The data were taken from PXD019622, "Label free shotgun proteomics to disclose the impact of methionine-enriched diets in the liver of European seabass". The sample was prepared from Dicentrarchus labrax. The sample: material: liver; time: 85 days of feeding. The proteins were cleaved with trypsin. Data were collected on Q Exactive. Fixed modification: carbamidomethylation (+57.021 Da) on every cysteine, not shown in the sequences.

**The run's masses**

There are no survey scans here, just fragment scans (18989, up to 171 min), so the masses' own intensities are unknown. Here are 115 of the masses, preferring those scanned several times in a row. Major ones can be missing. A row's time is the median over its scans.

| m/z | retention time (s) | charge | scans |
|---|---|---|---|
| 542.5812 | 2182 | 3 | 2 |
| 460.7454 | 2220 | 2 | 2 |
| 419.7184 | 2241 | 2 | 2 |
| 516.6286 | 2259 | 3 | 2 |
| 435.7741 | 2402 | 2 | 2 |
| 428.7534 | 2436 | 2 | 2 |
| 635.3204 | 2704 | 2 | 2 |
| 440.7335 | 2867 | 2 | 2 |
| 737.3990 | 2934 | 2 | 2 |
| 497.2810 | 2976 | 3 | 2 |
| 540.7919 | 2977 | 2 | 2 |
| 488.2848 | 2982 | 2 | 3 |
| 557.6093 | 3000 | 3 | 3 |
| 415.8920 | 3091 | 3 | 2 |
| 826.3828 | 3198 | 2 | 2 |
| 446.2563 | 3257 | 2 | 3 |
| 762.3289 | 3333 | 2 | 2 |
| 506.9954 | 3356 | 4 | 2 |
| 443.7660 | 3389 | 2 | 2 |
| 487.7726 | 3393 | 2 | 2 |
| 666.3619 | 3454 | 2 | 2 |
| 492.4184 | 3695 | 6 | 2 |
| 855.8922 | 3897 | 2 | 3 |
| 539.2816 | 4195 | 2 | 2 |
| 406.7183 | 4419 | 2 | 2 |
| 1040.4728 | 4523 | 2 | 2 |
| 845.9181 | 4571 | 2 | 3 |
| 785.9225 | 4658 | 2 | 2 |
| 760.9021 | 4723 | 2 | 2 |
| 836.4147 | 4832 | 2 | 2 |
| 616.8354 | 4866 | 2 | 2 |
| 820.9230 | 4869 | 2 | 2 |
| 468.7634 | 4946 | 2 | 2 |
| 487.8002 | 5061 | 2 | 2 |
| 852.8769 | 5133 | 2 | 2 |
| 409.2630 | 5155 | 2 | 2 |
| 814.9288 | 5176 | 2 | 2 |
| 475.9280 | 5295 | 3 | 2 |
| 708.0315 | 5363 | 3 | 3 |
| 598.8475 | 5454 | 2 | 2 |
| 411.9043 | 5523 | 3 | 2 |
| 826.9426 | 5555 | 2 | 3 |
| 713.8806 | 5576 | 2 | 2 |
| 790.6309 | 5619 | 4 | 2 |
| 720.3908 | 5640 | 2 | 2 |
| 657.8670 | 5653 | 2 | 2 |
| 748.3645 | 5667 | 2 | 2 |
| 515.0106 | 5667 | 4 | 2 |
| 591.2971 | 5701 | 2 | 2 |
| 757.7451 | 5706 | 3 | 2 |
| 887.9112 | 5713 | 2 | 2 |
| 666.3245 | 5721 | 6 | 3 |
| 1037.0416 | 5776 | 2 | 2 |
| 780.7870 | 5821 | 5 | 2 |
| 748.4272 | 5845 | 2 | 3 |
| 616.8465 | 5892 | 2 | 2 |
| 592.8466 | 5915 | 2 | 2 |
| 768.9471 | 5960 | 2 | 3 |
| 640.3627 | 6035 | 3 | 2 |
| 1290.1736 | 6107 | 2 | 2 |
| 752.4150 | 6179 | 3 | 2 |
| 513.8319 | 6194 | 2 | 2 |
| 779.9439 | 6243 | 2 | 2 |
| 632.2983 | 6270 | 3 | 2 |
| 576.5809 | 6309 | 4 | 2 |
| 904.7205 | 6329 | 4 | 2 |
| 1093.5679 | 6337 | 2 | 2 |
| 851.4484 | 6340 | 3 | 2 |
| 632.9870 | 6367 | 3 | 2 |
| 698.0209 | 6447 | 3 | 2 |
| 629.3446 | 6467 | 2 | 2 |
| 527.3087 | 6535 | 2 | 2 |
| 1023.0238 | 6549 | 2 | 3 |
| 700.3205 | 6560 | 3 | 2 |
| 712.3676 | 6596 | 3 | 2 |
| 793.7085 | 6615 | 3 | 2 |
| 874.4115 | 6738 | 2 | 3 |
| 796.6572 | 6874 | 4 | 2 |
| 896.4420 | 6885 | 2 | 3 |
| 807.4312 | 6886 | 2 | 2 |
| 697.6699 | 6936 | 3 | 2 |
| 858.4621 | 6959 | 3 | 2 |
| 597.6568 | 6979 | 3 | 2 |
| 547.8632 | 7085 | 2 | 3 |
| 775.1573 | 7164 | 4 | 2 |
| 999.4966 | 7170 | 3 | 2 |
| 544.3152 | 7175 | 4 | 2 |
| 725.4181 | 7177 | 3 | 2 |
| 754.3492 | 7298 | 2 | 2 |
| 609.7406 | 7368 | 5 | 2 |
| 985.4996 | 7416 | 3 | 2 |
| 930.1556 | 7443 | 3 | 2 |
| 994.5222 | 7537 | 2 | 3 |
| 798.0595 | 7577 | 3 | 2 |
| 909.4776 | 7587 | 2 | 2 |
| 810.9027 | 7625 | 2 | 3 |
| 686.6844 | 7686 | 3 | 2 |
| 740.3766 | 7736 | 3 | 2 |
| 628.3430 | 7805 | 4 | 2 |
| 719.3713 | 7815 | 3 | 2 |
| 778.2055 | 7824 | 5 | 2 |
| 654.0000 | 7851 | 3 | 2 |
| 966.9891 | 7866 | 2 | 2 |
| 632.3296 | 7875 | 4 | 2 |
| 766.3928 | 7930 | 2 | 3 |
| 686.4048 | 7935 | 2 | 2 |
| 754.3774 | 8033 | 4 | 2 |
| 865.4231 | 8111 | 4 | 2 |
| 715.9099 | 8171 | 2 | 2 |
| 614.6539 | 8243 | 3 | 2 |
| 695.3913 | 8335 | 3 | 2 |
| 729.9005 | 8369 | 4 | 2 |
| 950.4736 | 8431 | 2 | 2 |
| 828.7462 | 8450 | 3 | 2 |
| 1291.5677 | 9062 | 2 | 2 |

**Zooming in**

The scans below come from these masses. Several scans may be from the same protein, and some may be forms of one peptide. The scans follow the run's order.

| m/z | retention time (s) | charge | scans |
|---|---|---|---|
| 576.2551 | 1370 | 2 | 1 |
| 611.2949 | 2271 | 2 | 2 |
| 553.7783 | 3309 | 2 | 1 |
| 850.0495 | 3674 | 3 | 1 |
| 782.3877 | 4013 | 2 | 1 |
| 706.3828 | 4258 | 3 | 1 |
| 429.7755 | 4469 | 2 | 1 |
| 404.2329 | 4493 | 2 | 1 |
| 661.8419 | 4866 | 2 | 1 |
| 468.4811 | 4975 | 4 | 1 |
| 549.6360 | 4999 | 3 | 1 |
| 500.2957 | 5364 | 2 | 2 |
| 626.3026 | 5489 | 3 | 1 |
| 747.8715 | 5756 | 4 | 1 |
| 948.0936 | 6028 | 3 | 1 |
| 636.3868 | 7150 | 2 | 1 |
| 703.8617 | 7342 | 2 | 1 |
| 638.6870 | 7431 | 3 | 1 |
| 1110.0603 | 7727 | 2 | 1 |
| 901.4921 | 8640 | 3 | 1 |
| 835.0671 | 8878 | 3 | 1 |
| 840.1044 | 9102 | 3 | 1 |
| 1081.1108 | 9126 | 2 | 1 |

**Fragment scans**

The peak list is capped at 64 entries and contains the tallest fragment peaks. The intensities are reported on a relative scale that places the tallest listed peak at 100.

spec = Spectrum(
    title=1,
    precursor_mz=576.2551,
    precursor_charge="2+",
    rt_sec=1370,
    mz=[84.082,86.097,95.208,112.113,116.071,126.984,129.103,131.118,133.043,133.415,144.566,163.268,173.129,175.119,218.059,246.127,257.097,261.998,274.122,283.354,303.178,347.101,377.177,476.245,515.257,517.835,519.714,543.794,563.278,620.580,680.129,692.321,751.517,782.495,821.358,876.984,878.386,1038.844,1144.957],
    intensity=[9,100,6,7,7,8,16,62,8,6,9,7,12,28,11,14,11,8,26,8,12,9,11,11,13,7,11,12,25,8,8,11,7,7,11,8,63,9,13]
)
Peak annotations: 175.119 -> y1 +R; 377.177 -> y3 +SD; 476.245 -> y4 +V; 563.278 -> y5 +S; 692.321 -> y6 +E; 821.358 -> y7 +E; 878.386 -> y8 +G; 519.714 -> y9²⁺ +C; 274.122 -> b2 +LC; 246.127 -> a2; 218.059 -> internal CG; 347.101 -> internal CGE; 86.097 -> immonium L/I; 133.043 -> immonium C(cam)
Peptide: LCGEESVSDR, probability 0.99

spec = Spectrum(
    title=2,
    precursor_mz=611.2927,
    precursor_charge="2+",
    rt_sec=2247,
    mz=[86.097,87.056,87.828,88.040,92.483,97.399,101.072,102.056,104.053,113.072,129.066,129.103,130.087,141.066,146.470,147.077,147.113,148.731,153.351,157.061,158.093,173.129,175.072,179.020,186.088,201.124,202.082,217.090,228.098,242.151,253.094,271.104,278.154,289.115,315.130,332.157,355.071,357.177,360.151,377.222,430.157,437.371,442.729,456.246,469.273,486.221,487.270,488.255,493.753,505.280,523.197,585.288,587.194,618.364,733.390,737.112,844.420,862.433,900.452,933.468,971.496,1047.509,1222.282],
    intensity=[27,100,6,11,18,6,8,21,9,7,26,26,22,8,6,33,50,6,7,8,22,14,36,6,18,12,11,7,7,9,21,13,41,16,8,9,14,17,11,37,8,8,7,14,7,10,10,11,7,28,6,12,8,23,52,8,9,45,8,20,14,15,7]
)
Peak annotations: 147.113 -> y1 +K; 278.154 -> y2 +M; 377.222 -> y3 +V; 505.280 -> y4 +Q; 618.364 -> y5 +I; 733.390 -> y6 +D; 862.433 -> y7 +E; 933.468 -> y8 +A; 1047.509 -> y9 +N; 175.072 -> b2 +SS; 289.115 -> b3 +N; 360.151 -> b4 +A; 129.103 -> y1-H2O; 130.087 -> y1-NH3; 487.270 -> y4-H2O; 488.255 -> y4-NH3; 844.420 -> y7-H2O; 157.061 -> b2-H2O; 271.104 -> b3-H2O; 587.194 -> b6-NH3; 147.077 -> a2; 332.157 -> a4; 158.093 -> internal NA-CO; 186.088 -> internal NA; 202.082 -> internal SN; 242.151 -> internal IQ; 315.130 -> internal NAE; 357.177 -> internal DIQ; 430.157 -> internal NAED; 456.246 -> internal DIQV; 486.221 -> internal EDIQ; 86.097 -> immonium L/I; 87.056 -> immonium N; 88.040 -> immonium D; 101.072 -> immonium Q; 102.056 -> immonium E; 104.053 -> immonium M
Peptide: SSNAEDIQVMK, probability 0.99

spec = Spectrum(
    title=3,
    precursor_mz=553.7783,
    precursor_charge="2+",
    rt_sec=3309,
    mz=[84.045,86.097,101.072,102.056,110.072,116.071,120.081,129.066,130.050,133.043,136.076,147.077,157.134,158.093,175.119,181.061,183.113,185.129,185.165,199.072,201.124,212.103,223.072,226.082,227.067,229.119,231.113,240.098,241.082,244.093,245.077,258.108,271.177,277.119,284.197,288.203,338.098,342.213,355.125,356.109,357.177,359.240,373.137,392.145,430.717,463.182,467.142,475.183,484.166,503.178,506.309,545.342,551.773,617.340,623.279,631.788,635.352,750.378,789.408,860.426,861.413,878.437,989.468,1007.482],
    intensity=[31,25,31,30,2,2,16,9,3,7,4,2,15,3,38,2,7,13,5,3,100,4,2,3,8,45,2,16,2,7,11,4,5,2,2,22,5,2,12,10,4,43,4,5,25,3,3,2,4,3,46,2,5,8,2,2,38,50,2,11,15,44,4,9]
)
Peak annotations: 175.119 -> y1 +R; 288.203 -> y2 +L; 359.240 -> y3 +A; 506.309 -> y4 +F; 635.352 -> y5 +E; 750.378 -> y6 +D; 878.437 -> y7 +Q; 1007.482 -> y8 +E; 229.119 -> b2 +VE; 357.177 -> b3 +Q; 158.093 -> y1-NH3; 271.177 -> y2-NH3; 342.213 -> y3-NH3; 617.340 -> y5-H2O; 860.426 -> y7-H2O; 861.413 -> y7-NH3; 430.717 -> y7-H2O²⁺; 989.468 -> y8-H2O; 201.124 -> a2; 157.134 -> internal AL-CO; 185.129 -> internal AL; 227.067 -> internal DE-H2O; 240.098 -> internal EQ-H2O; 244.093 -> internal QD; 245.077 -> internal DE; 258.108 -> internal EQ; 277.119 -> internal EF; 355.125 -> internal EQD-H2O; 373.137 -> internal EQD; 392.145 -> internal DEF; 463.182 -> internal DEFA; 84.045 -> immonium E-H2O; 86.097 -> immonium L/I; 101.072 -> immonium Q; 102.056 -> immonium E; 120.081 -> immonium F
Peptide: VEQDEFALR, probability 0.99

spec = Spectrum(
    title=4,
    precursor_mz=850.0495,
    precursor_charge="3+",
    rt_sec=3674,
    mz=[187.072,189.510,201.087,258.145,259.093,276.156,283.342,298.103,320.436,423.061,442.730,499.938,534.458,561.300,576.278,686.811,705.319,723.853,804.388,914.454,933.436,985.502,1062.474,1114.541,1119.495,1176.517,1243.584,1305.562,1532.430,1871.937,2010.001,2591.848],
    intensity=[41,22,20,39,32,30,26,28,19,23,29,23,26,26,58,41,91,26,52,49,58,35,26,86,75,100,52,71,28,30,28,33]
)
Peak annotations: 276.156 -> y2 +EK; 576.278 -> y5 +GGW; 705.319 -> y6 +E; 804.388 -> y7 +V; 933.436 -> y8 +E; 1062.474 -> y9 +E; 1119.495 -> y10 +G; 1176.517 -> y11 +G; 1305.562 -> y12 +E; 258.145 -> b2 +KE; 914.454 -> b7; 985.502 -> b8 +A; 1114.541 -> b9 +E; 1243.584 -> b10 +E; 686.811 -> b11²⁺ +E; 187.072 -> internal EG; 201.087 -> internal EA; 259.093 -> internal EE
Peptide: KERLEEEAEEEGGEEVEGGWEK, probability 0.99

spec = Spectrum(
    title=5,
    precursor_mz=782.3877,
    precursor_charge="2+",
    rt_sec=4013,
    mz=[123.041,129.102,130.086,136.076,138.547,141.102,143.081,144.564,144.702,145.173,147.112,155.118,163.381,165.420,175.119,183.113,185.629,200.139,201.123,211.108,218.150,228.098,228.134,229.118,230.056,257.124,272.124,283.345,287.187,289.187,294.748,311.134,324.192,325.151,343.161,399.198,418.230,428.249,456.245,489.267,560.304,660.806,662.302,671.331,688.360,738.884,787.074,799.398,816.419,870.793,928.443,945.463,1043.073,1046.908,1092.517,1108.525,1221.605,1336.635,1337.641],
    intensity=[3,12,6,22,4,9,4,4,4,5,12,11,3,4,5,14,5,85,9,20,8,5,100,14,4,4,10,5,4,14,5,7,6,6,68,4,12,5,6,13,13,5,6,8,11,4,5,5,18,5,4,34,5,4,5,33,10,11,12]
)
Peak annotations: 147.112 -> y1 +K; 218.150 -> y2 +A; 289.187 -> y3 +A; 418.230 -> y4 +E; 489.267 -> y5 +A; 560.304 -> y6 +A; 688.360 -> y7 +Q; 816.419 -> y8 +Q; 945.463 -> y9 +E; 1108.525 -> y10 +Y; 1221.605 -> y11 +I; 1336.635 -> y12 +D; 228.134 -> b2 +NL; 343.161 -> b3 +D; 456.245 -> b4 +I; 129.102 -> y1-H2O; 130.086 -> y1-NH3; 201.123 -> y2-NH3; 671.331 -> y7-NH3; 799.398 -> y8-NH3; 928.443 -> y9-NH3; 211.108 -> b2-NH3; 325.151 -> b3-H2O; 200.139 -> a2; 428.249 -> a4; 143.081 -> internal AA; 229.118 -> internal LD; 257.124 -> internal QQ; 272.124 -> internal AAE; 399.198 -> internal QQAA; 136.076 -> immonium Y; 1337.641 -> y12+i
Peptide: NLDIYEQQAAEAAK, probability 0.99

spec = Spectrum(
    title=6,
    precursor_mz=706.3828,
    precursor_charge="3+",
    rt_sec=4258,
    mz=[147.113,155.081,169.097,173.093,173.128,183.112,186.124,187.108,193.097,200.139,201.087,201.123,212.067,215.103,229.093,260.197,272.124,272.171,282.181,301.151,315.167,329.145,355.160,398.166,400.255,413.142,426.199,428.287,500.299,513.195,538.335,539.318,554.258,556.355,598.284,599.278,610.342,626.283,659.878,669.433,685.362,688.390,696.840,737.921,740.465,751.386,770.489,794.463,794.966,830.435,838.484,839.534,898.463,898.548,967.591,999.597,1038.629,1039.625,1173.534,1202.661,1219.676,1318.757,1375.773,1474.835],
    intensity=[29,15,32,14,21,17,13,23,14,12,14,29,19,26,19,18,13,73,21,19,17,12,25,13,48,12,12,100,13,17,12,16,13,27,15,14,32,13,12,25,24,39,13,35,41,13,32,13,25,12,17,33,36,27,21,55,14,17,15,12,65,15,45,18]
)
Peak annotations: 147.113 -> y1 +K; 400.255 -> y4 +PGV; 556.355 -> y5 +R; 669.433 -> y6 +L; 770.489 -> y7 +T; 898.548 -> y8 +Q; 999.597 -> y9 +T; 500.299 -> y9²⁺; 1219.676 -> y11 +GY; 610.342 -> y11²⁺; 1318.757 -> y12 +V; 659.878 -> y12²⁺; 1375.773 -> y13 +G; 688.390 -> y13²⁺; 1474.835 -> y14 +V; 737.921 -> y14²⁺; 794.463 -> y15²⁺ +L; 215.103 -> b2 +VN(deam); 329.145 -> b3 +N; 898.463 -> b9; 1202.661 -> y11-NH3; 513.195 -> b5-NH3; 626.283 -> b6-NH3; 187.108 -> a2; 301.151 -> a3; 155.081 -> internal PG; 173.128 -> internal SL-CO; 183.112 -> internal SL-H2O; 201.123 -> internal SL; 229.093 -> internal NN; 315.167 -> internal NSL
Peptide: VN(deam)NNSLVGVGYTQTLRPGVK, probability 0.95

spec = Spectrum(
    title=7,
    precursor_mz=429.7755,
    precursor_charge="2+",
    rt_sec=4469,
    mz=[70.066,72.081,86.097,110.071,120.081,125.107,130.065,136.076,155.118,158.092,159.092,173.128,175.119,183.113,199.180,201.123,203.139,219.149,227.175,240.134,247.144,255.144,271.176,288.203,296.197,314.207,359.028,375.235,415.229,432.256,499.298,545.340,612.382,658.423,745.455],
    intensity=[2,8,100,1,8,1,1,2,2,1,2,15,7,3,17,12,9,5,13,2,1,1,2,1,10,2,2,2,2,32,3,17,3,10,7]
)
Peak annotations: 175.119 -> y1 +R; 288.203 -> y2 +I; 375.235 -> y3 +S; 432.256 -> y4 +G; 545.340 -> y5 +I; 658.423 -> y6 +L; 745.455 -> y7 +S; 201.123 -> b2 +LS; 314.207 -> b3 +L; 158.092 -> y1-NH3; 271.176 -> y2-NH3; 415.229 -> y4-NH3; 183.113 -> b2-H2O; 296.197 -> b3-H2O; 173.128 -> a2; 199.180 -> internal LI-CO; 227.175 -> internal LI; 86.097 -> immonium L/I
Peptide: LSLIGSIR, probability 0.99

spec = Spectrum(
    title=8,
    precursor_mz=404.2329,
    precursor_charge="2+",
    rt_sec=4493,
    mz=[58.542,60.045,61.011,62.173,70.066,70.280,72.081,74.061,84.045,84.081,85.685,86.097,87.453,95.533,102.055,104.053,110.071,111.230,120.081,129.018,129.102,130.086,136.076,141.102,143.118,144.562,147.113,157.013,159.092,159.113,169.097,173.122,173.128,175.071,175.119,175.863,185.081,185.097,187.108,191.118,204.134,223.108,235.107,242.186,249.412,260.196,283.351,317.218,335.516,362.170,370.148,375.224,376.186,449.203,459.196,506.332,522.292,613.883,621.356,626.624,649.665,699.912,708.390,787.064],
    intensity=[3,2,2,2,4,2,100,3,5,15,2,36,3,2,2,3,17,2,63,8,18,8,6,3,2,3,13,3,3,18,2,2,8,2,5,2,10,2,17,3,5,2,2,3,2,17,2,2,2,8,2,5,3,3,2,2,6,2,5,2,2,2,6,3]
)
Peak annotations: 147.113 -> y1 +K; 260.196 -> y2 +L; 375.224 -> y3 +D; 522.292 -> y4 +F; 621.356 -> y5 +V; 708.390 -> y6 +S; 187.108 -> b2 +VS; 129.102 -> y1-H2O; 130.086 -> y1-NH3; 242.186 -> y2-H2O; 169.097 -> b2-H2O; 159.113 -> a2; 362.170 -> internal VFD; 376.186 -> internal FDL; 449.203 -> internal SVFD; 60.045 -> immonium S; 72.081 -> immonium V; 84.081 -> immonium K-NH3; 86.097 -> immonium L/I; 120.081 -> immonium F
Peptide: VSVFDLK, probability 0.99

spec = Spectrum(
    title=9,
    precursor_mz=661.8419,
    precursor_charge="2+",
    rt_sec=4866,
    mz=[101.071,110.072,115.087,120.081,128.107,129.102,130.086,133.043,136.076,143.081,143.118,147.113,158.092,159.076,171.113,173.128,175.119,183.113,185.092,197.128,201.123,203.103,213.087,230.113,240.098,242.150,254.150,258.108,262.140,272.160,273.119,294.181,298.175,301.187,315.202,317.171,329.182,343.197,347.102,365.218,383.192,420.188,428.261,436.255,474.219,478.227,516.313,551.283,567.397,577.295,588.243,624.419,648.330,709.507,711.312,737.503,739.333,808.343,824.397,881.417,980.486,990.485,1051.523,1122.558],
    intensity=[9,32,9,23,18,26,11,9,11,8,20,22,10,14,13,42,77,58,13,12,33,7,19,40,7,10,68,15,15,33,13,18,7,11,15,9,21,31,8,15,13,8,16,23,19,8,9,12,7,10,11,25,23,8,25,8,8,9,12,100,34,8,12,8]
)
Peak annotations: 147.113 -> y1 +K; 294.181 -> y2 +F; 365.218 -> y3 +A; 436.255 -> y4 +A; 551.283 -> y5 +D; 711.312 -> y6 +C; 824.397 -> y7 +L; 881.417 -> y8 +G; 980.486 -> y9 +V; 1051.523 -> y10 +A; 1122.558 -> y11 +A; 201.123 -> b2 +LS; 272.160 -> b3 +A; 343.197 -> b4 +A; 129.102 -> y1-H2O; 130.086 -> y1-NH3; 183.113 -> b2-H2O; 254.150 -> b3-H2O; 173.128 -> a2; 315.202 -> a4; 115.087 -> internal AA-CO; 143.081 -> internal AA; 143.118 -> internal AV-CO; 159.076 -> internal SA; 171.113 -> internal AV; 230.113 -> internal SAA; 242.150 -> internal AAV; 258.108 -> internal DAA; 329.182 -> internal SAAV; 347.102 -> internal CDA; 120.081 -> immonium F; 133.043 -> immonium C(cam)
Peptide: LSAAVGLCDAAFK, probability 0.99

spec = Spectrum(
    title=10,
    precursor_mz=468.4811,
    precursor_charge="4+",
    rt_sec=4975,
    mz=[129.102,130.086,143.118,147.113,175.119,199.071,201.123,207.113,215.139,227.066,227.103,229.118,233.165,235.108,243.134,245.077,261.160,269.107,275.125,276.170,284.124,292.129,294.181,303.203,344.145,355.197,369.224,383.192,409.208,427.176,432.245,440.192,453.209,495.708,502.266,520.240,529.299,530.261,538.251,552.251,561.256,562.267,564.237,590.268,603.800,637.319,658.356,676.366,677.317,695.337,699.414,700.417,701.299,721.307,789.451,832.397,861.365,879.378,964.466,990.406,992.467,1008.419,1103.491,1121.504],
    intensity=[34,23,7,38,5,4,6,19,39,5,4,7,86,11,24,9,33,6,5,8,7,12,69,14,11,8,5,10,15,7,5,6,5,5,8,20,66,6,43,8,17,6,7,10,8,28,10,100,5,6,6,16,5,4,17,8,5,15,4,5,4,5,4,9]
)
Peak annotations: 147.113 -> y1 +K; 294.181 -> y2 +F; 409.208 -> y3 +D; 538.251 -> y4 +E; 637.319 -> y5 +V; 243.134 -> b2 +LE; 695.337 -> b6; 832.397 -> b7 +H; 1121.504 -> b10 +MTG; 561.256 -> b10²⁺; 129.102 -> y1-H2O; 130.086 -> y1-NH3; 276.170 -> y2-H2O; 520.240 -> y4-H2O; 1103.491 -> b10-H2O; 552.251 -> b10-H2O²⁺; 215.139 -> a2; 344.145 -> internal VED; 427.176 -> internal HMTG; 453.209 -> internal SDLH
Peptide: LESDLHHMTGLVEDFK, probability 0.99
Further peaks fit a co-eluting peptide: FLFPEGVK, 2+, precursor 468.76. Ions: 261.160 -> b2; 303.203 -> y3; 432.245 -> y4; 529.299 -> y5; 676.366 -> y6; 789.451 -> y7

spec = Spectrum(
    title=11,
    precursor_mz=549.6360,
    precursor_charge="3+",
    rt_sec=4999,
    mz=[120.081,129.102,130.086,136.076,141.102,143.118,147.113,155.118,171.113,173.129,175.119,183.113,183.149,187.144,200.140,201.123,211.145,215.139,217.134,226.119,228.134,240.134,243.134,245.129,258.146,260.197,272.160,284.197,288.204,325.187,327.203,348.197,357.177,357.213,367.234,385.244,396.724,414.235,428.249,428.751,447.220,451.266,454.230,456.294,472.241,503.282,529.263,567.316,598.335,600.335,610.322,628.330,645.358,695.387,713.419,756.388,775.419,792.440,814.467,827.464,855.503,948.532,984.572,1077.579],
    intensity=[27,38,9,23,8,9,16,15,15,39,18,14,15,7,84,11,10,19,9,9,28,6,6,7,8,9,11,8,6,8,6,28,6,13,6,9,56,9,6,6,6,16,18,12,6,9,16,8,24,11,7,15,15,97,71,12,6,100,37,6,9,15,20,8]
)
Peak annotations: 175.119 -> y1 +R; 288.204 -> y2 +I; 451.266 -> y3 +Y; 598.335 -> y4 +F; 695.387 -> y5 +P; 348.197 -> y5²⁺; 792.440 -> y6 +P; 396.724 -> y6²⁺; 948.532 -> y8 +GV; 1077.579 -> y9 +E; 228.134 -> b2 +NI; 327.203 -> b3 +V; 756.388 -> b7; 775.419 -> y6-NH3; 200.140 -> a2; 217.134 -> internal PF-CO; 240.134 -> internal KE-H2O; 245.129 -> internal PF; 258.146 -> internal KE; 414.235 -> internal KEGV; 472.241 -> internal VDKE; 120.081 -> immonium F; 136.076 -> immonium Y
Peptide: NIVDKEGVPPFYIR, probability 0.99

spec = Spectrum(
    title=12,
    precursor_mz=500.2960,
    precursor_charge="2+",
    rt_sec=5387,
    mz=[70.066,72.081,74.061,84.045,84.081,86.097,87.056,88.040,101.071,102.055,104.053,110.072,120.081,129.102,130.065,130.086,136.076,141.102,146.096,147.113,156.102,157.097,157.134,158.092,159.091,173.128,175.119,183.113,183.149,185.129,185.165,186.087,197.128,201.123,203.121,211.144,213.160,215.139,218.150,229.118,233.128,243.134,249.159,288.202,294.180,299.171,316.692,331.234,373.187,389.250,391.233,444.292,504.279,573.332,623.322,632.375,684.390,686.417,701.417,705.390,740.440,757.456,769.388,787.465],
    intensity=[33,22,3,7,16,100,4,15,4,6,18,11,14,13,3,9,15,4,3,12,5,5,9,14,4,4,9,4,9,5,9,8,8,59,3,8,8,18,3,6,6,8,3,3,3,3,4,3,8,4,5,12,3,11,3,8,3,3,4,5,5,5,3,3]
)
Peak annotations: 175.119 -> y1 +R; 288.202 -> y2 +L; 444.292 -> y4 +GV; 573.332 -> y5 +E; 686.417 -> y6 +L; 757.456 -> y7 +A; 243.134 -> b2 +EL; 158.092 -> y1-NH3; 102.055 -> a1; 215.139 -> a2; 72.081 -> immonium V; 84.045 -> immonium E-H2O; 86.097 -> immonium L/I
Peptide: ELALEGVLR, probability 0.90

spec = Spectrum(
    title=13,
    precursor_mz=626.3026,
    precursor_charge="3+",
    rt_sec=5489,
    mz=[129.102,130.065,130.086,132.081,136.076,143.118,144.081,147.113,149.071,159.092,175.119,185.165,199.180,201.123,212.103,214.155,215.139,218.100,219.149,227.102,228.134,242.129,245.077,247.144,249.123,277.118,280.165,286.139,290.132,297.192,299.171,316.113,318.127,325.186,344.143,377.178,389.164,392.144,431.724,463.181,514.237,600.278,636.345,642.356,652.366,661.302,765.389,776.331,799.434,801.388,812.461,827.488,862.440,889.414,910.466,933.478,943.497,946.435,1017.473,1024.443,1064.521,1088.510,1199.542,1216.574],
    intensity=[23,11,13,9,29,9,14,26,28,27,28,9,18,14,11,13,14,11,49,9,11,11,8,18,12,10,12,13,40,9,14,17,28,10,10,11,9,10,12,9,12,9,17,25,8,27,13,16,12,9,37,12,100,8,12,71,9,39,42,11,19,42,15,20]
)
Peak annotations: 175.119 -> y1 +R; 377.178 -> y3 +SD; 514.237 -> y4 +H; 661.302 -> y5 +F; 776.331 -> y6 +D; 889.414 -> y7 +L; 946.435 -> y8 +G; 1017.473 -> y9 +A; 1088.510 -> y10 +A; 247.144 -> b2 +VF; 1216.574 -> b12; 600.278 -> y11-NH3²⁺; 219.149 -> a2; 286.139 -> internal DAV; 299.171 -> internal AVQ; 316.113 -> internal EDA; 392.144 -> internal FED; 463.181 -> internal FEDA
Peptide: VFEDAVQAAGLDFHSDR, probability 0.90

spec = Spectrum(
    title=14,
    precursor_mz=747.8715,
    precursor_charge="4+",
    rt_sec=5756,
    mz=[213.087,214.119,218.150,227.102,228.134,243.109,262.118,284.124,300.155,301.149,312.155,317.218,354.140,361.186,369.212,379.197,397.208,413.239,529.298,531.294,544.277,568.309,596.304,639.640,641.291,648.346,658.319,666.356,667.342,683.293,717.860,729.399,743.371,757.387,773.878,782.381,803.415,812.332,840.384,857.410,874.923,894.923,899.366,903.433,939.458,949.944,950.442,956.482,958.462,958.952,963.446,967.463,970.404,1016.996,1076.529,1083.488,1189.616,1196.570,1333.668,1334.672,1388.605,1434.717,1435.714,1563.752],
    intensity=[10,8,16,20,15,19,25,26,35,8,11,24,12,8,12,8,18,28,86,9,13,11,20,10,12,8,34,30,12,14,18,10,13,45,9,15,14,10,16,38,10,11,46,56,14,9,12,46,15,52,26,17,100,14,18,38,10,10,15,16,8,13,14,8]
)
Peak annotations: 218.150 -> y2 +AK; 317.218 -> y3 +V; 529.298 -> y5 +PD; 666.356 -> y6 +H; 803.415 -> y7 +H; 963.446 -> y8 +C; 1076.529 -> y9 +L; 1189.616 -> y10 +L; 397.208 -> y10³⁺; 1333.668 -> y12 +GS; 667.342 -> y12²⁺; 1434.717 -> y13 +T; 717.860 -> y13²⁺; 1563.752 -> y14 +E; 782.381 -> y14²⁺; 874.923 -> y16²⁺ +GQ; 903.433 -> y17²⁺ +G; 967.463 -> y18²⁺ +Q; 1016.996 -> y19²⁺ +V; 596.304 -> b7; 743.371 -> b8 +F; 857.410 -> b9 +N; 956.482 -> b10 +V; 648.346 -> y6-H2O; 894.923 -> y17-NH3²⁺; 958.462 -> y18-H2O²⁺; 958.952 -> y18-NH3²⁺; 840.384 -> b9-NH3; 939.458 -> b10-NH3; 568.309 -> a7; 213.087 -> internal PD; 214.119 -> internal NV; 227.102 -> internal PE; 228.134 -> internal VQ; 243.109 -> internal QGG; 262.118 -> internal FN; 284.124 -> internal PEG; 312.155 -> internal PDV; 361.186 -> internal FNV; 544.277 -> internal PEGLF; 658.319 -> internal PEGLFN; 1334.672 -> y12+i; 1435.714 -> y13+i
Peptide: AGAPEGLFNVVQGGQETGSLLCHHPDVAK, probability 0.99
Further peaks fit a co-eluting peptide: GLELIASENFCSR, 2+, precursor 748.36. Ions: 300.155 -> b3; 413.239 -> b4; 683.293 -> y5; 812.332 -> y6; 899.366 -> y7; 970.404 -> y8; 1083.488 -> y9; 1196.570 -> y10

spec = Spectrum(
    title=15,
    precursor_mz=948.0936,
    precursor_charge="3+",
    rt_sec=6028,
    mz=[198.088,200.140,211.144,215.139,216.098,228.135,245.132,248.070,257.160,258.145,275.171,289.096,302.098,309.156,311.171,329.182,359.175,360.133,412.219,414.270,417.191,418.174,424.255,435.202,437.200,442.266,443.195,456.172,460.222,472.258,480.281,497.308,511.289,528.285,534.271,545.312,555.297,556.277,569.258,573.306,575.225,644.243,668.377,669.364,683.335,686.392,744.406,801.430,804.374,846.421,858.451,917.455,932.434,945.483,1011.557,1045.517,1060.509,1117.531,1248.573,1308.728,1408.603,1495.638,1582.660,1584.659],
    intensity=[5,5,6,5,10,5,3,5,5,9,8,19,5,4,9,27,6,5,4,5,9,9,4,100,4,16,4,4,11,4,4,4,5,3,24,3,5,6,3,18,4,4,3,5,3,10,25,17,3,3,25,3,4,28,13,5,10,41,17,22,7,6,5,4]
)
Peak annotations: 275.171 -> y2 +QK; 435.202 -> y3 +C; 534.271 -> y4 +V; 744.406 -> y6 +PL; 801.430 -> y7 +G; 858.451 -> y8 +G; 945.483 -> y9 +S; 1060.509 -> y10 +D; 1117.531 -> y11 +G; 1248.573 -> y12 +M; 1408.603 -> y13 +C; 1495.638 -> y14 +S; 1582.660 -> y15 +S; 215.139 -> b2 +IT; 329.182 -> b3 +N; 442.266 -> b4 +L; 573.306 -> b5 +M; 686.392 -> b6 +I; 846.421 -> b7 +C; 917.455 -> b8 +A; 1045.517 -> b10 +GA; 257.160 -> y2-H2O; 258.145 -> y2-NH3; 417.191 -> y3-H2O; 418.174 -> y3-NH3; 311.171 -> b3-H2O; 424.255 -> b4-H2O; 555.297 -> b5-H2O; 556.277 -> b5-NH3; 668.377 -> b6-H2O; 669.364 -> b6-NH3; 414.270 -> a4; 545.312 -> a5; 198.088 -> internal TN-H2O; 200.140 -> internal NL-CO; 211.144 -> internal PL; 216.098 -> internal TN; 228.135 -> internal NL; 245.132 -> internal LM; 248.070 -> internal SC; 289.096 -> internal CQ; 359.175 -> internal NLM; 360.133 -> internal CAGA; 460.222 -> internal TNLM; 472.258 -> internal NLMI
Peptide: ITNLMICAGASGASSCMGDSGGPLVCQK, probability 0.99

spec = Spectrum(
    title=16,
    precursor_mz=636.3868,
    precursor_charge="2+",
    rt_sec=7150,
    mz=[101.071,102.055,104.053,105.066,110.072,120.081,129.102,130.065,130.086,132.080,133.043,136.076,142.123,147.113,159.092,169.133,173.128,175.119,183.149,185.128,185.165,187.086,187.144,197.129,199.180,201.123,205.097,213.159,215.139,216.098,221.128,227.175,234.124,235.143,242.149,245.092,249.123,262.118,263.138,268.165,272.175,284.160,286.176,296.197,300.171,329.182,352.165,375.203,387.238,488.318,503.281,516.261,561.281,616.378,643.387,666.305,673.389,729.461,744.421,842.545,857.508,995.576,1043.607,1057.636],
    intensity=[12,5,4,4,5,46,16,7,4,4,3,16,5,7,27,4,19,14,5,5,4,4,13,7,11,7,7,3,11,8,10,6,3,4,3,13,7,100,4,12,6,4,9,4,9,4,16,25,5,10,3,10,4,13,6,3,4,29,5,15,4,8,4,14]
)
Peak annotations: 175.119 -> y1 +R; 488.318 -> y4 +SLL; 616.378 -> y5 +Q; 729.461 -> y6 +L; 842.545 -> y7 +L; 1057.636 -> y9 +SQ; 215.139 -> b2 +LT; 197.129 -> b2-H2O; 284.160 -> b3-H2O; 187.144 -> a2; 101.071 -> immonium Q
Peptide: LTSQLLQSLLR, probability 0.99

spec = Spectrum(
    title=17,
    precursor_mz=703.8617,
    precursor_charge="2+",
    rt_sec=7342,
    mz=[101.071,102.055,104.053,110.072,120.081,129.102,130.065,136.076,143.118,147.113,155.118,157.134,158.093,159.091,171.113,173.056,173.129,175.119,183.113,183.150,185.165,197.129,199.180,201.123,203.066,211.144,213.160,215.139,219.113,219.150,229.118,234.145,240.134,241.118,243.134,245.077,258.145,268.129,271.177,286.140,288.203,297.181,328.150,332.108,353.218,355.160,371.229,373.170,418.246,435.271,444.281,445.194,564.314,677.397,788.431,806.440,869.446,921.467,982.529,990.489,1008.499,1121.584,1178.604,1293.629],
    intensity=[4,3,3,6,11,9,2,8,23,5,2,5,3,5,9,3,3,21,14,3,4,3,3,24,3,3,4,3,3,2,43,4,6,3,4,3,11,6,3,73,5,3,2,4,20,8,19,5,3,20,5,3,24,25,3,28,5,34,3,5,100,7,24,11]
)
Peak annotations: 175.119 -> y1 +R; 288.203 -> y2 +L; 435.271 -> y3 +F; 564.314 -> y4 +E; 677.397 -> y5 +I; 806.440 -> y6 +E; 921.467 -> y7 +D; 1008.499 -> y8 +S; 1121.584 -> y9 +L; 1178.604 -> y10 +G; 1293.629 -> y11 +D; 229.118 -> b2 +LD; 286.140 -> b3 +G; 158.093 -> y1-NH3; 271.177 -> y2-NH3; 418.246 -> y3-NH3; 788.431 -> y6-H2O; 990.489 -> y8-H2O; 268.129 -> b3-H2O; 201.123 -> a2; 258.145 -> a3; 143.118 -> internal GL-CO; 171.113 -> internal GL; 173.056 -> internal DG; 203.066 -> internal SD; 215.139 -> internal EI-CO; 243.134 -> internal EI; 245.077 -> internal DE; 332.108 -> internal SDE; 373.170 -> internal DGLS; 445.194 -> internal LSDE; 102.055 -> immonium E; 120.081 -> immonium F
Peptide: LDGLSDEIEFLR, probability 0.99

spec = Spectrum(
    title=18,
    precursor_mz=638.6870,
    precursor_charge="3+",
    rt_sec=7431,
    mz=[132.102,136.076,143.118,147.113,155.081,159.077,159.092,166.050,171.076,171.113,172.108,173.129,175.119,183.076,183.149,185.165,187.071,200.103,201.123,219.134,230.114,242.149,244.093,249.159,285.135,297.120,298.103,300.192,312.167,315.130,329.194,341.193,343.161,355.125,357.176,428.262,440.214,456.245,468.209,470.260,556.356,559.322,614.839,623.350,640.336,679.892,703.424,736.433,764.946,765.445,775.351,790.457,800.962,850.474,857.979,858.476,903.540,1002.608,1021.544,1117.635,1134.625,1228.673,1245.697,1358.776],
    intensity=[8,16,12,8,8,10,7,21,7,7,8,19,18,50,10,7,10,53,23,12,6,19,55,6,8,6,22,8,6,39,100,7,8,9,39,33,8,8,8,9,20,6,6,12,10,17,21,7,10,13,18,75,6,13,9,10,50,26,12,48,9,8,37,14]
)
Peak annotations: 175.119 -> y1 +R; 329.194 -> y3 +PG; 428.262 -> y4 +V; 556.356 -> y5 +K; 703.424 -> y6 +F; 790.457 -> y7 +S; 903.540 -> y8 +I; 1002.608 -> y9 +V; 1117.635 -> y10 +D; 559.322 -> y10²⁺; 1245.697 -> y11 +Q; 623.350 -> y11²⁺; 1358.776 -> y12 +L; 679.892 -> y12²⁺; 736.433 -> y13²⁺ +L; 764.946 -> y14²⁺ +G; 857.979 -> y16²⁺ +DA; 200.103 -> b2 +AQ; 315.130 -> b3 +D; 312.167 -> y3-NH3; 1228.673 -> y11-NH3; 614.839 -> y11-NH3²⁺; 183.076 -> b2-NH3; 297.120 -> b3-H2O; 298.103 -> b3-NH3; 172.108 -> a2; 143.118 -> internal GL-CO; 155.081 -> internal PG; 159.077 -> internal DA-CO; 171.113 -> internal GL; 173.129 -> internal IS-CO; 187.071 -> internal DA; 201.123 -> internal IS; 242.149 -> internal LQ; 244.093 -> internal QD; 300.192 -> internal VIS; 343.161 -> internal QDV; 357.176 -> internal LQD; 456.245 -> internal LQDV; 470.260 -> internal LLQD; 765.445 -> y14²⁺+i; 858.476 -> y16²⁺+i
Peptide: AQDAGLLQDVISFKVPGR, probability 0.99

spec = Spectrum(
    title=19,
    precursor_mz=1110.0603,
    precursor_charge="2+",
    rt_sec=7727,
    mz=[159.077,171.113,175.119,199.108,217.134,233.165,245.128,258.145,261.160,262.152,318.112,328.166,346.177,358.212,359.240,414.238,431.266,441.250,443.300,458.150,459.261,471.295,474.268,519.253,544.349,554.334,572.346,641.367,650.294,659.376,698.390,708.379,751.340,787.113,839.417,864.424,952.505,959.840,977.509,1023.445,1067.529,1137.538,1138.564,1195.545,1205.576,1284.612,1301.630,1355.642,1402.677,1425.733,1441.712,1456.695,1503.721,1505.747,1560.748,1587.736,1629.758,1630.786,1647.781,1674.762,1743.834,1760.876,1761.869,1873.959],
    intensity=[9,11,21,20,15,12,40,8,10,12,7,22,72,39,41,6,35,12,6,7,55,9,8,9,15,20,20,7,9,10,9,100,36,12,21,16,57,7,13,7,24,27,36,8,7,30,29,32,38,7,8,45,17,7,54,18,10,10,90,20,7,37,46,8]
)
Peak annotations: 175.119 -> y1 +R; 359.240 -> y3 +LA; 474.268 -> y4 +D; 708.379 -> y6 +PH; 839.417 -> y7 +M; 952.505 -> y8 +L; 1067.529 -> y9 +D; 1138.564 -> y10 +A; 1301.630 -> y11 +Y; 1402.677 -> y12 +T; 1503.721 -> y13 +T; 1560.748 -> y14 +G; 1647.781 -> y15 +S; 1760.876 -> y16 +L; 1873.959 -> y17 +L; 199.108 -> b2 +TP; 346.177 -> b3 +F; 459.261 -> b4 +L; 572.346 -> b5 +L; 659.376 -> b6 +S; 1284.612 -> y11-NH3; 1629.758 -> y15-H2O; 1743.834 -> y16-NH3; 328.166 -> b3-H2O; 441.250 -> b4-H2O; 554.334 -> b5-H2O; 641.367 -> b6-H2O; 698.390 -> b7-H2O; 864.424 -> b16-H2O²⁺; 171.113 -> a2; 431.266 -> a4; 544.349 -> a5; 159.077 -> internal GT; 217.134 -> internal PF-CO; 233.165 -> internal FL-CO; 245.128 -> internal PF; 258.145 -> internal LSG; 261.160 -> internal FL; 358.212 -> internal PFL; 471.295 -> internal PFLL; 1761.869 -> y16+i
Peptide: TPFLLSGTTYADLMPHDLAR, probability 0.99

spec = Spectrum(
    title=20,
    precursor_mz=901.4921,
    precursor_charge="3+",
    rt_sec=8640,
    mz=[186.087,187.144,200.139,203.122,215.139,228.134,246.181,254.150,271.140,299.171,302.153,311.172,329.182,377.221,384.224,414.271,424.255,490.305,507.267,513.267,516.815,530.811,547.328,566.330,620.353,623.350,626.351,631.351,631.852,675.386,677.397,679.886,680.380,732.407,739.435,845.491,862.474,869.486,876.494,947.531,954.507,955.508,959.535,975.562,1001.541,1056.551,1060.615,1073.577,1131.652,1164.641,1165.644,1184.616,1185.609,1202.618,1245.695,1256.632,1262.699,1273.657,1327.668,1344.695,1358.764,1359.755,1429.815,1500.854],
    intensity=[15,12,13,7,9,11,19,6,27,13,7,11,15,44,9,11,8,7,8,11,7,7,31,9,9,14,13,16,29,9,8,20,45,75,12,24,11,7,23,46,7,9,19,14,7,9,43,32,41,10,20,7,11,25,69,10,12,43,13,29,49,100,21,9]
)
Peak annotations: 246.181 -> y2 +VK; 377.221 -> y3 +M; 490.305 -> y4 +I; 547.328 -> y5 +G; 675.386 -> y6 +Q; 732.407 -> y7 +G; 845.491 -> y8 +L; 959.535 -> y9 +N; 1073.577 -> y10 +N; 1202.618 -> y11 +E; 1273.657 -> y12 +A; 1344.695 -> y13 +A; 271.140 -> b3 +AAQ; 384.224 -> b4 +I; 513.267 -> b5 +E; 626.351 -> b6 +L; 739.435 -> b7 +L; 876.494 -> b8 +H; 947.531 -> b9 +A; 1060.615 -> b10 +L; 530.811 -> b10²⁺; 1131.652 -> b11 +A; 566.330 -> b11²⁺; 1245.695 -> b12 +N; 623.350 -> b12²⁺; 679.886 -> b13²⁺ +I; 1429.815 -> b14 +A; 1500.854 -> b15 +A; 1056.551 -> y10-NH3; 1184.616 -> y11-H2O; 1256.632 -> y12-NH3; 1327.668 -> y13-NH3; 186.087 -> internal AN; 200.139 -> internal NI-CO; 228.134 -> internal NI; 299.171 -> internal LAN; 302.153 -> internal GIM
Peptide: AAQIELLHALANIAAENNLGQGIMVK, probability 0.99

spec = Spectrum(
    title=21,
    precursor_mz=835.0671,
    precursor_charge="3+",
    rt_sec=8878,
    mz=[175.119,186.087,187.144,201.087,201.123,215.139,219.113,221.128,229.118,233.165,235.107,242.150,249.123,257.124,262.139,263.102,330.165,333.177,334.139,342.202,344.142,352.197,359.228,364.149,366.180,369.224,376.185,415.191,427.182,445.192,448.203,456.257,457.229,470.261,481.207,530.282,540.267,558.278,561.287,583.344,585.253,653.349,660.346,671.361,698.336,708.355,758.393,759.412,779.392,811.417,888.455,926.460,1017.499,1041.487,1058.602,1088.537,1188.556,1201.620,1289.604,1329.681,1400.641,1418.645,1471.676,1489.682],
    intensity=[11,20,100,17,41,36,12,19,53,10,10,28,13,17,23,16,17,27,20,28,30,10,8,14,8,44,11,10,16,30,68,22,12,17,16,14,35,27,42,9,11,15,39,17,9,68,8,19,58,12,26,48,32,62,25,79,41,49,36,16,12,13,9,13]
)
Peak annotations: 262.139 -> y2 +DK; 333.177 -> y3 +A; 448.203 -> y4 +D; 561.287 -> y5 +I; 708.355 -> y6 +F; 779.392 -> y7 +A; 926.460 -> y8 +F; 1041.487 -> y9 +D; 1188.556 -> y10 +F; 1289.604 -> y11 +T; 1418.645 -> y12 +E; 1489.682 -> y13 +A; 215.139 -> b2 +TL; 330.165 -> b3 +D; 445.192 -> b4 +D; 558.278 -> b5 +L; 671.361 -> b6 +L; 758.393 -> b7 +S; 1400.641 -> y12-H2O; 1471.676 -> y13-H2O; 427.182 -> b4-H2O; 540.267 -> b5-H2O; 653.349 -> b6-H2O; 811.417 -> b8-H2O; 187.144 -> a2; 530.282 -> a5; 186.087 -> internal GQ; 201.087 -> internal AE; 201.123 -> internal LS; 219.113 -> internal FA; 221.128 -> internal TF-CO; 229.118 -> internal LD; 235.107 -> internal FD-CO; 249.123 -> internal TF; 257.124 -> internal AGQ; 263.102 -> internal FD; 334.139 -> internal DFA; 342.202 -> internal DLL; 344.142 -> internal LDD; 364.149 -> internal TFD; 366.180 -> internal FAF; 376.185 -> internal FID; 457.229 -> internal LDDL; 481.207 -> internal FDFA
Peptide: TLDDLLSAGQAETFDFAFIDADK, probability 0.99

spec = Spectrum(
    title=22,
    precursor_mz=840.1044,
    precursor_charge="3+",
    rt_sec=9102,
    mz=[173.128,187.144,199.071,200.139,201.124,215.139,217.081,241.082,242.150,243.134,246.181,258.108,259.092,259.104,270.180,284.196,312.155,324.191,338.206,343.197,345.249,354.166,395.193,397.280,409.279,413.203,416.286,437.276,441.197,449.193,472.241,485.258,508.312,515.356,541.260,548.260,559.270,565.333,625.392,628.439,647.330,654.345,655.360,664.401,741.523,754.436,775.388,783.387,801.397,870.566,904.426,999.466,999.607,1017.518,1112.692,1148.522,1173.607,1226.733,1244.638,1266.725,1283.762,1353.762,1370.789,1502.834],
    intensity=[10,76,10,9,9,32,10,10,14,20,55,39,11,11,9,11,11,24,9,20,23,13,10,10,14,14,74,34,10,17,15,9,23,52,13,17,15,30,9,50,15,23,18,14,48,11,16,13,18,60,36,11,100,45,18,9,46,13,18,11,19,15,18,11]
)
Peak annotations: 246.181 -> y2 +VK; 345.249 -> y3 +V; 173.128 -> y3²⁺; 416.286 -> y4 +A; 515.356 -> y5 +V; 628.439 -> y6 +L; 741.523 -> y7 +L; 870.566 -> y8 +E; 999.607 -> y9 +E; 1112.692 -> y10 +L; 1226.733 -> y11 +N; 1283.762 -> y12 +G; 1370.789 -> y13 +S; 215.139 -> b2 +TL; 343.197 -> b3 +Q; 472.241 -> b4 +E; 559.270 -> b5 +S; 801.397 -> b7 +IE; 1148.522 -> b10 +SEM; 1266.725 -> y12-NH3; 1353.762 -> y13-NH3; 541.260 -> b5-H2O; 654.345 -> b6-H2O; 783.387 -> b7-H2O; 999.466 -> b9-H2O; 187.144 -> a2; 199.071 -> internal ES-H2O; 201.124 -> internal SI; 217.081 -> internal ES; 241.082 -> internal EE-H2O; 242.150 -> internal LQ; 243.134 -> internal IE; 258.108 -> internal QE; 259.092 -> internal EE; 259.104 -> internal SGN; 270.180 -> internal VAV; 284.196 -> internal LVA; 397.280 -> internal LLVA; 485.258 -> internal LEEL
Peptide: TLQESIESEMSGNLEELLVAVVK, probability 0.99

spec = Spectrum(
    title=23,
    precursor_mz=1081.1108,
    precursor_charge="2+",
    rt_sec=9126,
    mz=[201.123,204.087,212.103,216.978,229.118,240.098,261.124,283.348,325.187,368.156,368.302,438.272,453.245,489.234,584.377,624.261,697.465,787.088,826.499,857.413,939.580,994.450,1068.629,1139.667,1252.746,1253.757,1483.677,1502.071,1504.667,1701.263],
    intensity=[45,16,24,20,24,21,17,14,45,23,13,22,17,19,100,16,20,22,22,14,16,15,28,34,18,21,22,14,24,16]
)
Peak annotations: 584.377 -> y5; 697.465 -> y6 +I; 826.499 -> y7 +E; 939.580 -> y8 +I; 1068.629 -> y9 +E; 1139.667 -> y10 +A; 1252.746 -> y11 +L; 229.118 -> b2 +DI; 201.123 -> a2; 212.103 -> internal PN; 325.187 -> internal PLN; 438.272 -> internal IPNI; 453.245 -> internal PLNQ; 1253.757 -> y11+i
Peptide: DILDPLNQLAEIEIPNILK, probability 0.90

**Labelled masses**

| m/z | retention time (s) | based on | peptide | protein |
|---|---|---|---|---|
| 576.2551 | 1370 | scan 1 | LCGEESVSDR | Valine--tRNA ligase (A0A8P4G0H1) |
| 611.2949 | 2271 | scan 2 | SSNAEDIQVMK | chymotrypsin (A0A8C4GRJ5) |
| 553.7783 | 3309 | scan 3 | VEQDEFALR | hadhb |
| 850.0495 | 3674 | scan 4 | KERLEEEAEEEGGEEVEGGWEK | EIF3C |
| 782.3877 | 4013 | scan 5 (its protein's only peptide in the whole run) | NLDIYEQQAAEAAK | Biotinidase (A0A8C4ELY3) (rests on one peptide) |
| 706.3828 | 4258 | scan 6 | VN(deam)NNSLVGVGYTQTLRPGVK | vdac2 |
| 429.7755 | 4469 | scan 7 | LSLIGSIR | hadhb |
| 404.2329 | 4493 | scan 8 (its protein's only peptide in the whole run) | VSVFDLK | Small-subunit processome Utp12 domain-containing protein (A0A8C4IYT9) (rests on one peptide) |
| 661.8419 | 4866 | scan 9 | LSAAVGLCDAAFK | Valine--tRNA ligase (A0A8P4G0H1) |
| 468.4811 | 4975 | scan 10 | LESDLHHMTGLVEDFK | KRT8 |
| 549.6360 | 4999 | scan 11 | NIVDKEGVPPFYIR | EIF3C |
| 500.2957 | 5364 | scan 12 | ELALEGVLR | tRNA (32-2'-O)-methyltransferase regulator THADA (A0A8P4KSA4) |
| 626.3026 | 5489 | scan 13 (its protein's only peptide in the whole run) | VFEDAVQAAGLDFHSDR | si:ch211-114c17.1 (rests on one peptide) |
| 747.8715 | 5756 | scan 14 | AGAPEGLFNVVQGGQETGSLLCHHPDVAK | Aldehyde dehydrogenase 9 family, member A1b (A0A8P4KI66) |
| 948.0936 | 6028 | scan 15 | ITNLMICAGASGASSCMGDSGGPLVCQK | chymotrypsin (A0A8C4GRJ5) |
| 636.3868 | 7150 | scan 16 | LTSQLLQSLLR | tRNA (32-2'-O)-methyltransferase regulator THADA (A0A8P4KSA4) |
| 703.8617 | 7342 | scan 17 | LDGLSDEIEFLR | KRT8 |
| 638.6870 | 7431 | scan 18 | AQDAGLLQDVISFKVPGR | hadhb |
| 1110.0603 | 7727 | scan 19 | TPFLLSGTTYADLMPHDLAR | hadhb |
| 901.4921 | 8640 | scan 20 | AAQIELLHALANIAAENNLGQGIMVK | EIF3C |
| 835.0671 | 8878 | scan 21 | TLDDLLSAGQAETFDFAFIDADK | COMTD1 |
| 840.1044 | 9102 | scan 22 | TLQESIESEMSGNLEELLVAVVK | anxa3b |
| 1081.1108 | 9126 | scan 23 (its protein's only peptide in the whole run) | DILDPLNQLAEIEIPNILK | arhgap17b (rests on one peptide) |

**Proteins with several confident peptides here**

- Scans 1 and 9: 2 peptides of Valine--tRNA ligase (A0A8P4G0H1). These scans cover residues 968-977 and 983-995 of its 1262 residues.
- Scans 2 and 15: 2 peptides of chymotrypsin (LOC127351039, A0A8C4GRJ5). These scans cover residues 92-102 and 194-221 of its 263 residues.
- Scans 3, 7, 18 and 19: 4 peptides of Trifunctional enzyme subunit beta, mitochondrial (hadhb, A0A8C4DLP6). These scans cover residues 65-84, 199-206, 242-250 and 258-275 of its 477 residues.
- Scans 4, 11 and 20: 3 peptides of Eukaryotic translation initiation factor 3 subunit C (EIF3C, E6ZH39). These scans cover residues 94-107, 283-304 and 349-374 of its 938 residues.
- Scans 10 and 17: 2 peptides of 'Keratin, type II cytoskeletal 8' (KRT8, E6ZFH1). These scans cover residues 204-219 and 257-268 of its 557 residues.
- Scans 12 and 16: 2 peptides of tRNA (32-2'-O)-methyltransferase regulator THADA (LOC127372226, A0A8P4KSA4). These scans cover residues 1532-1542 and 1550-1558 of its 1923 residues.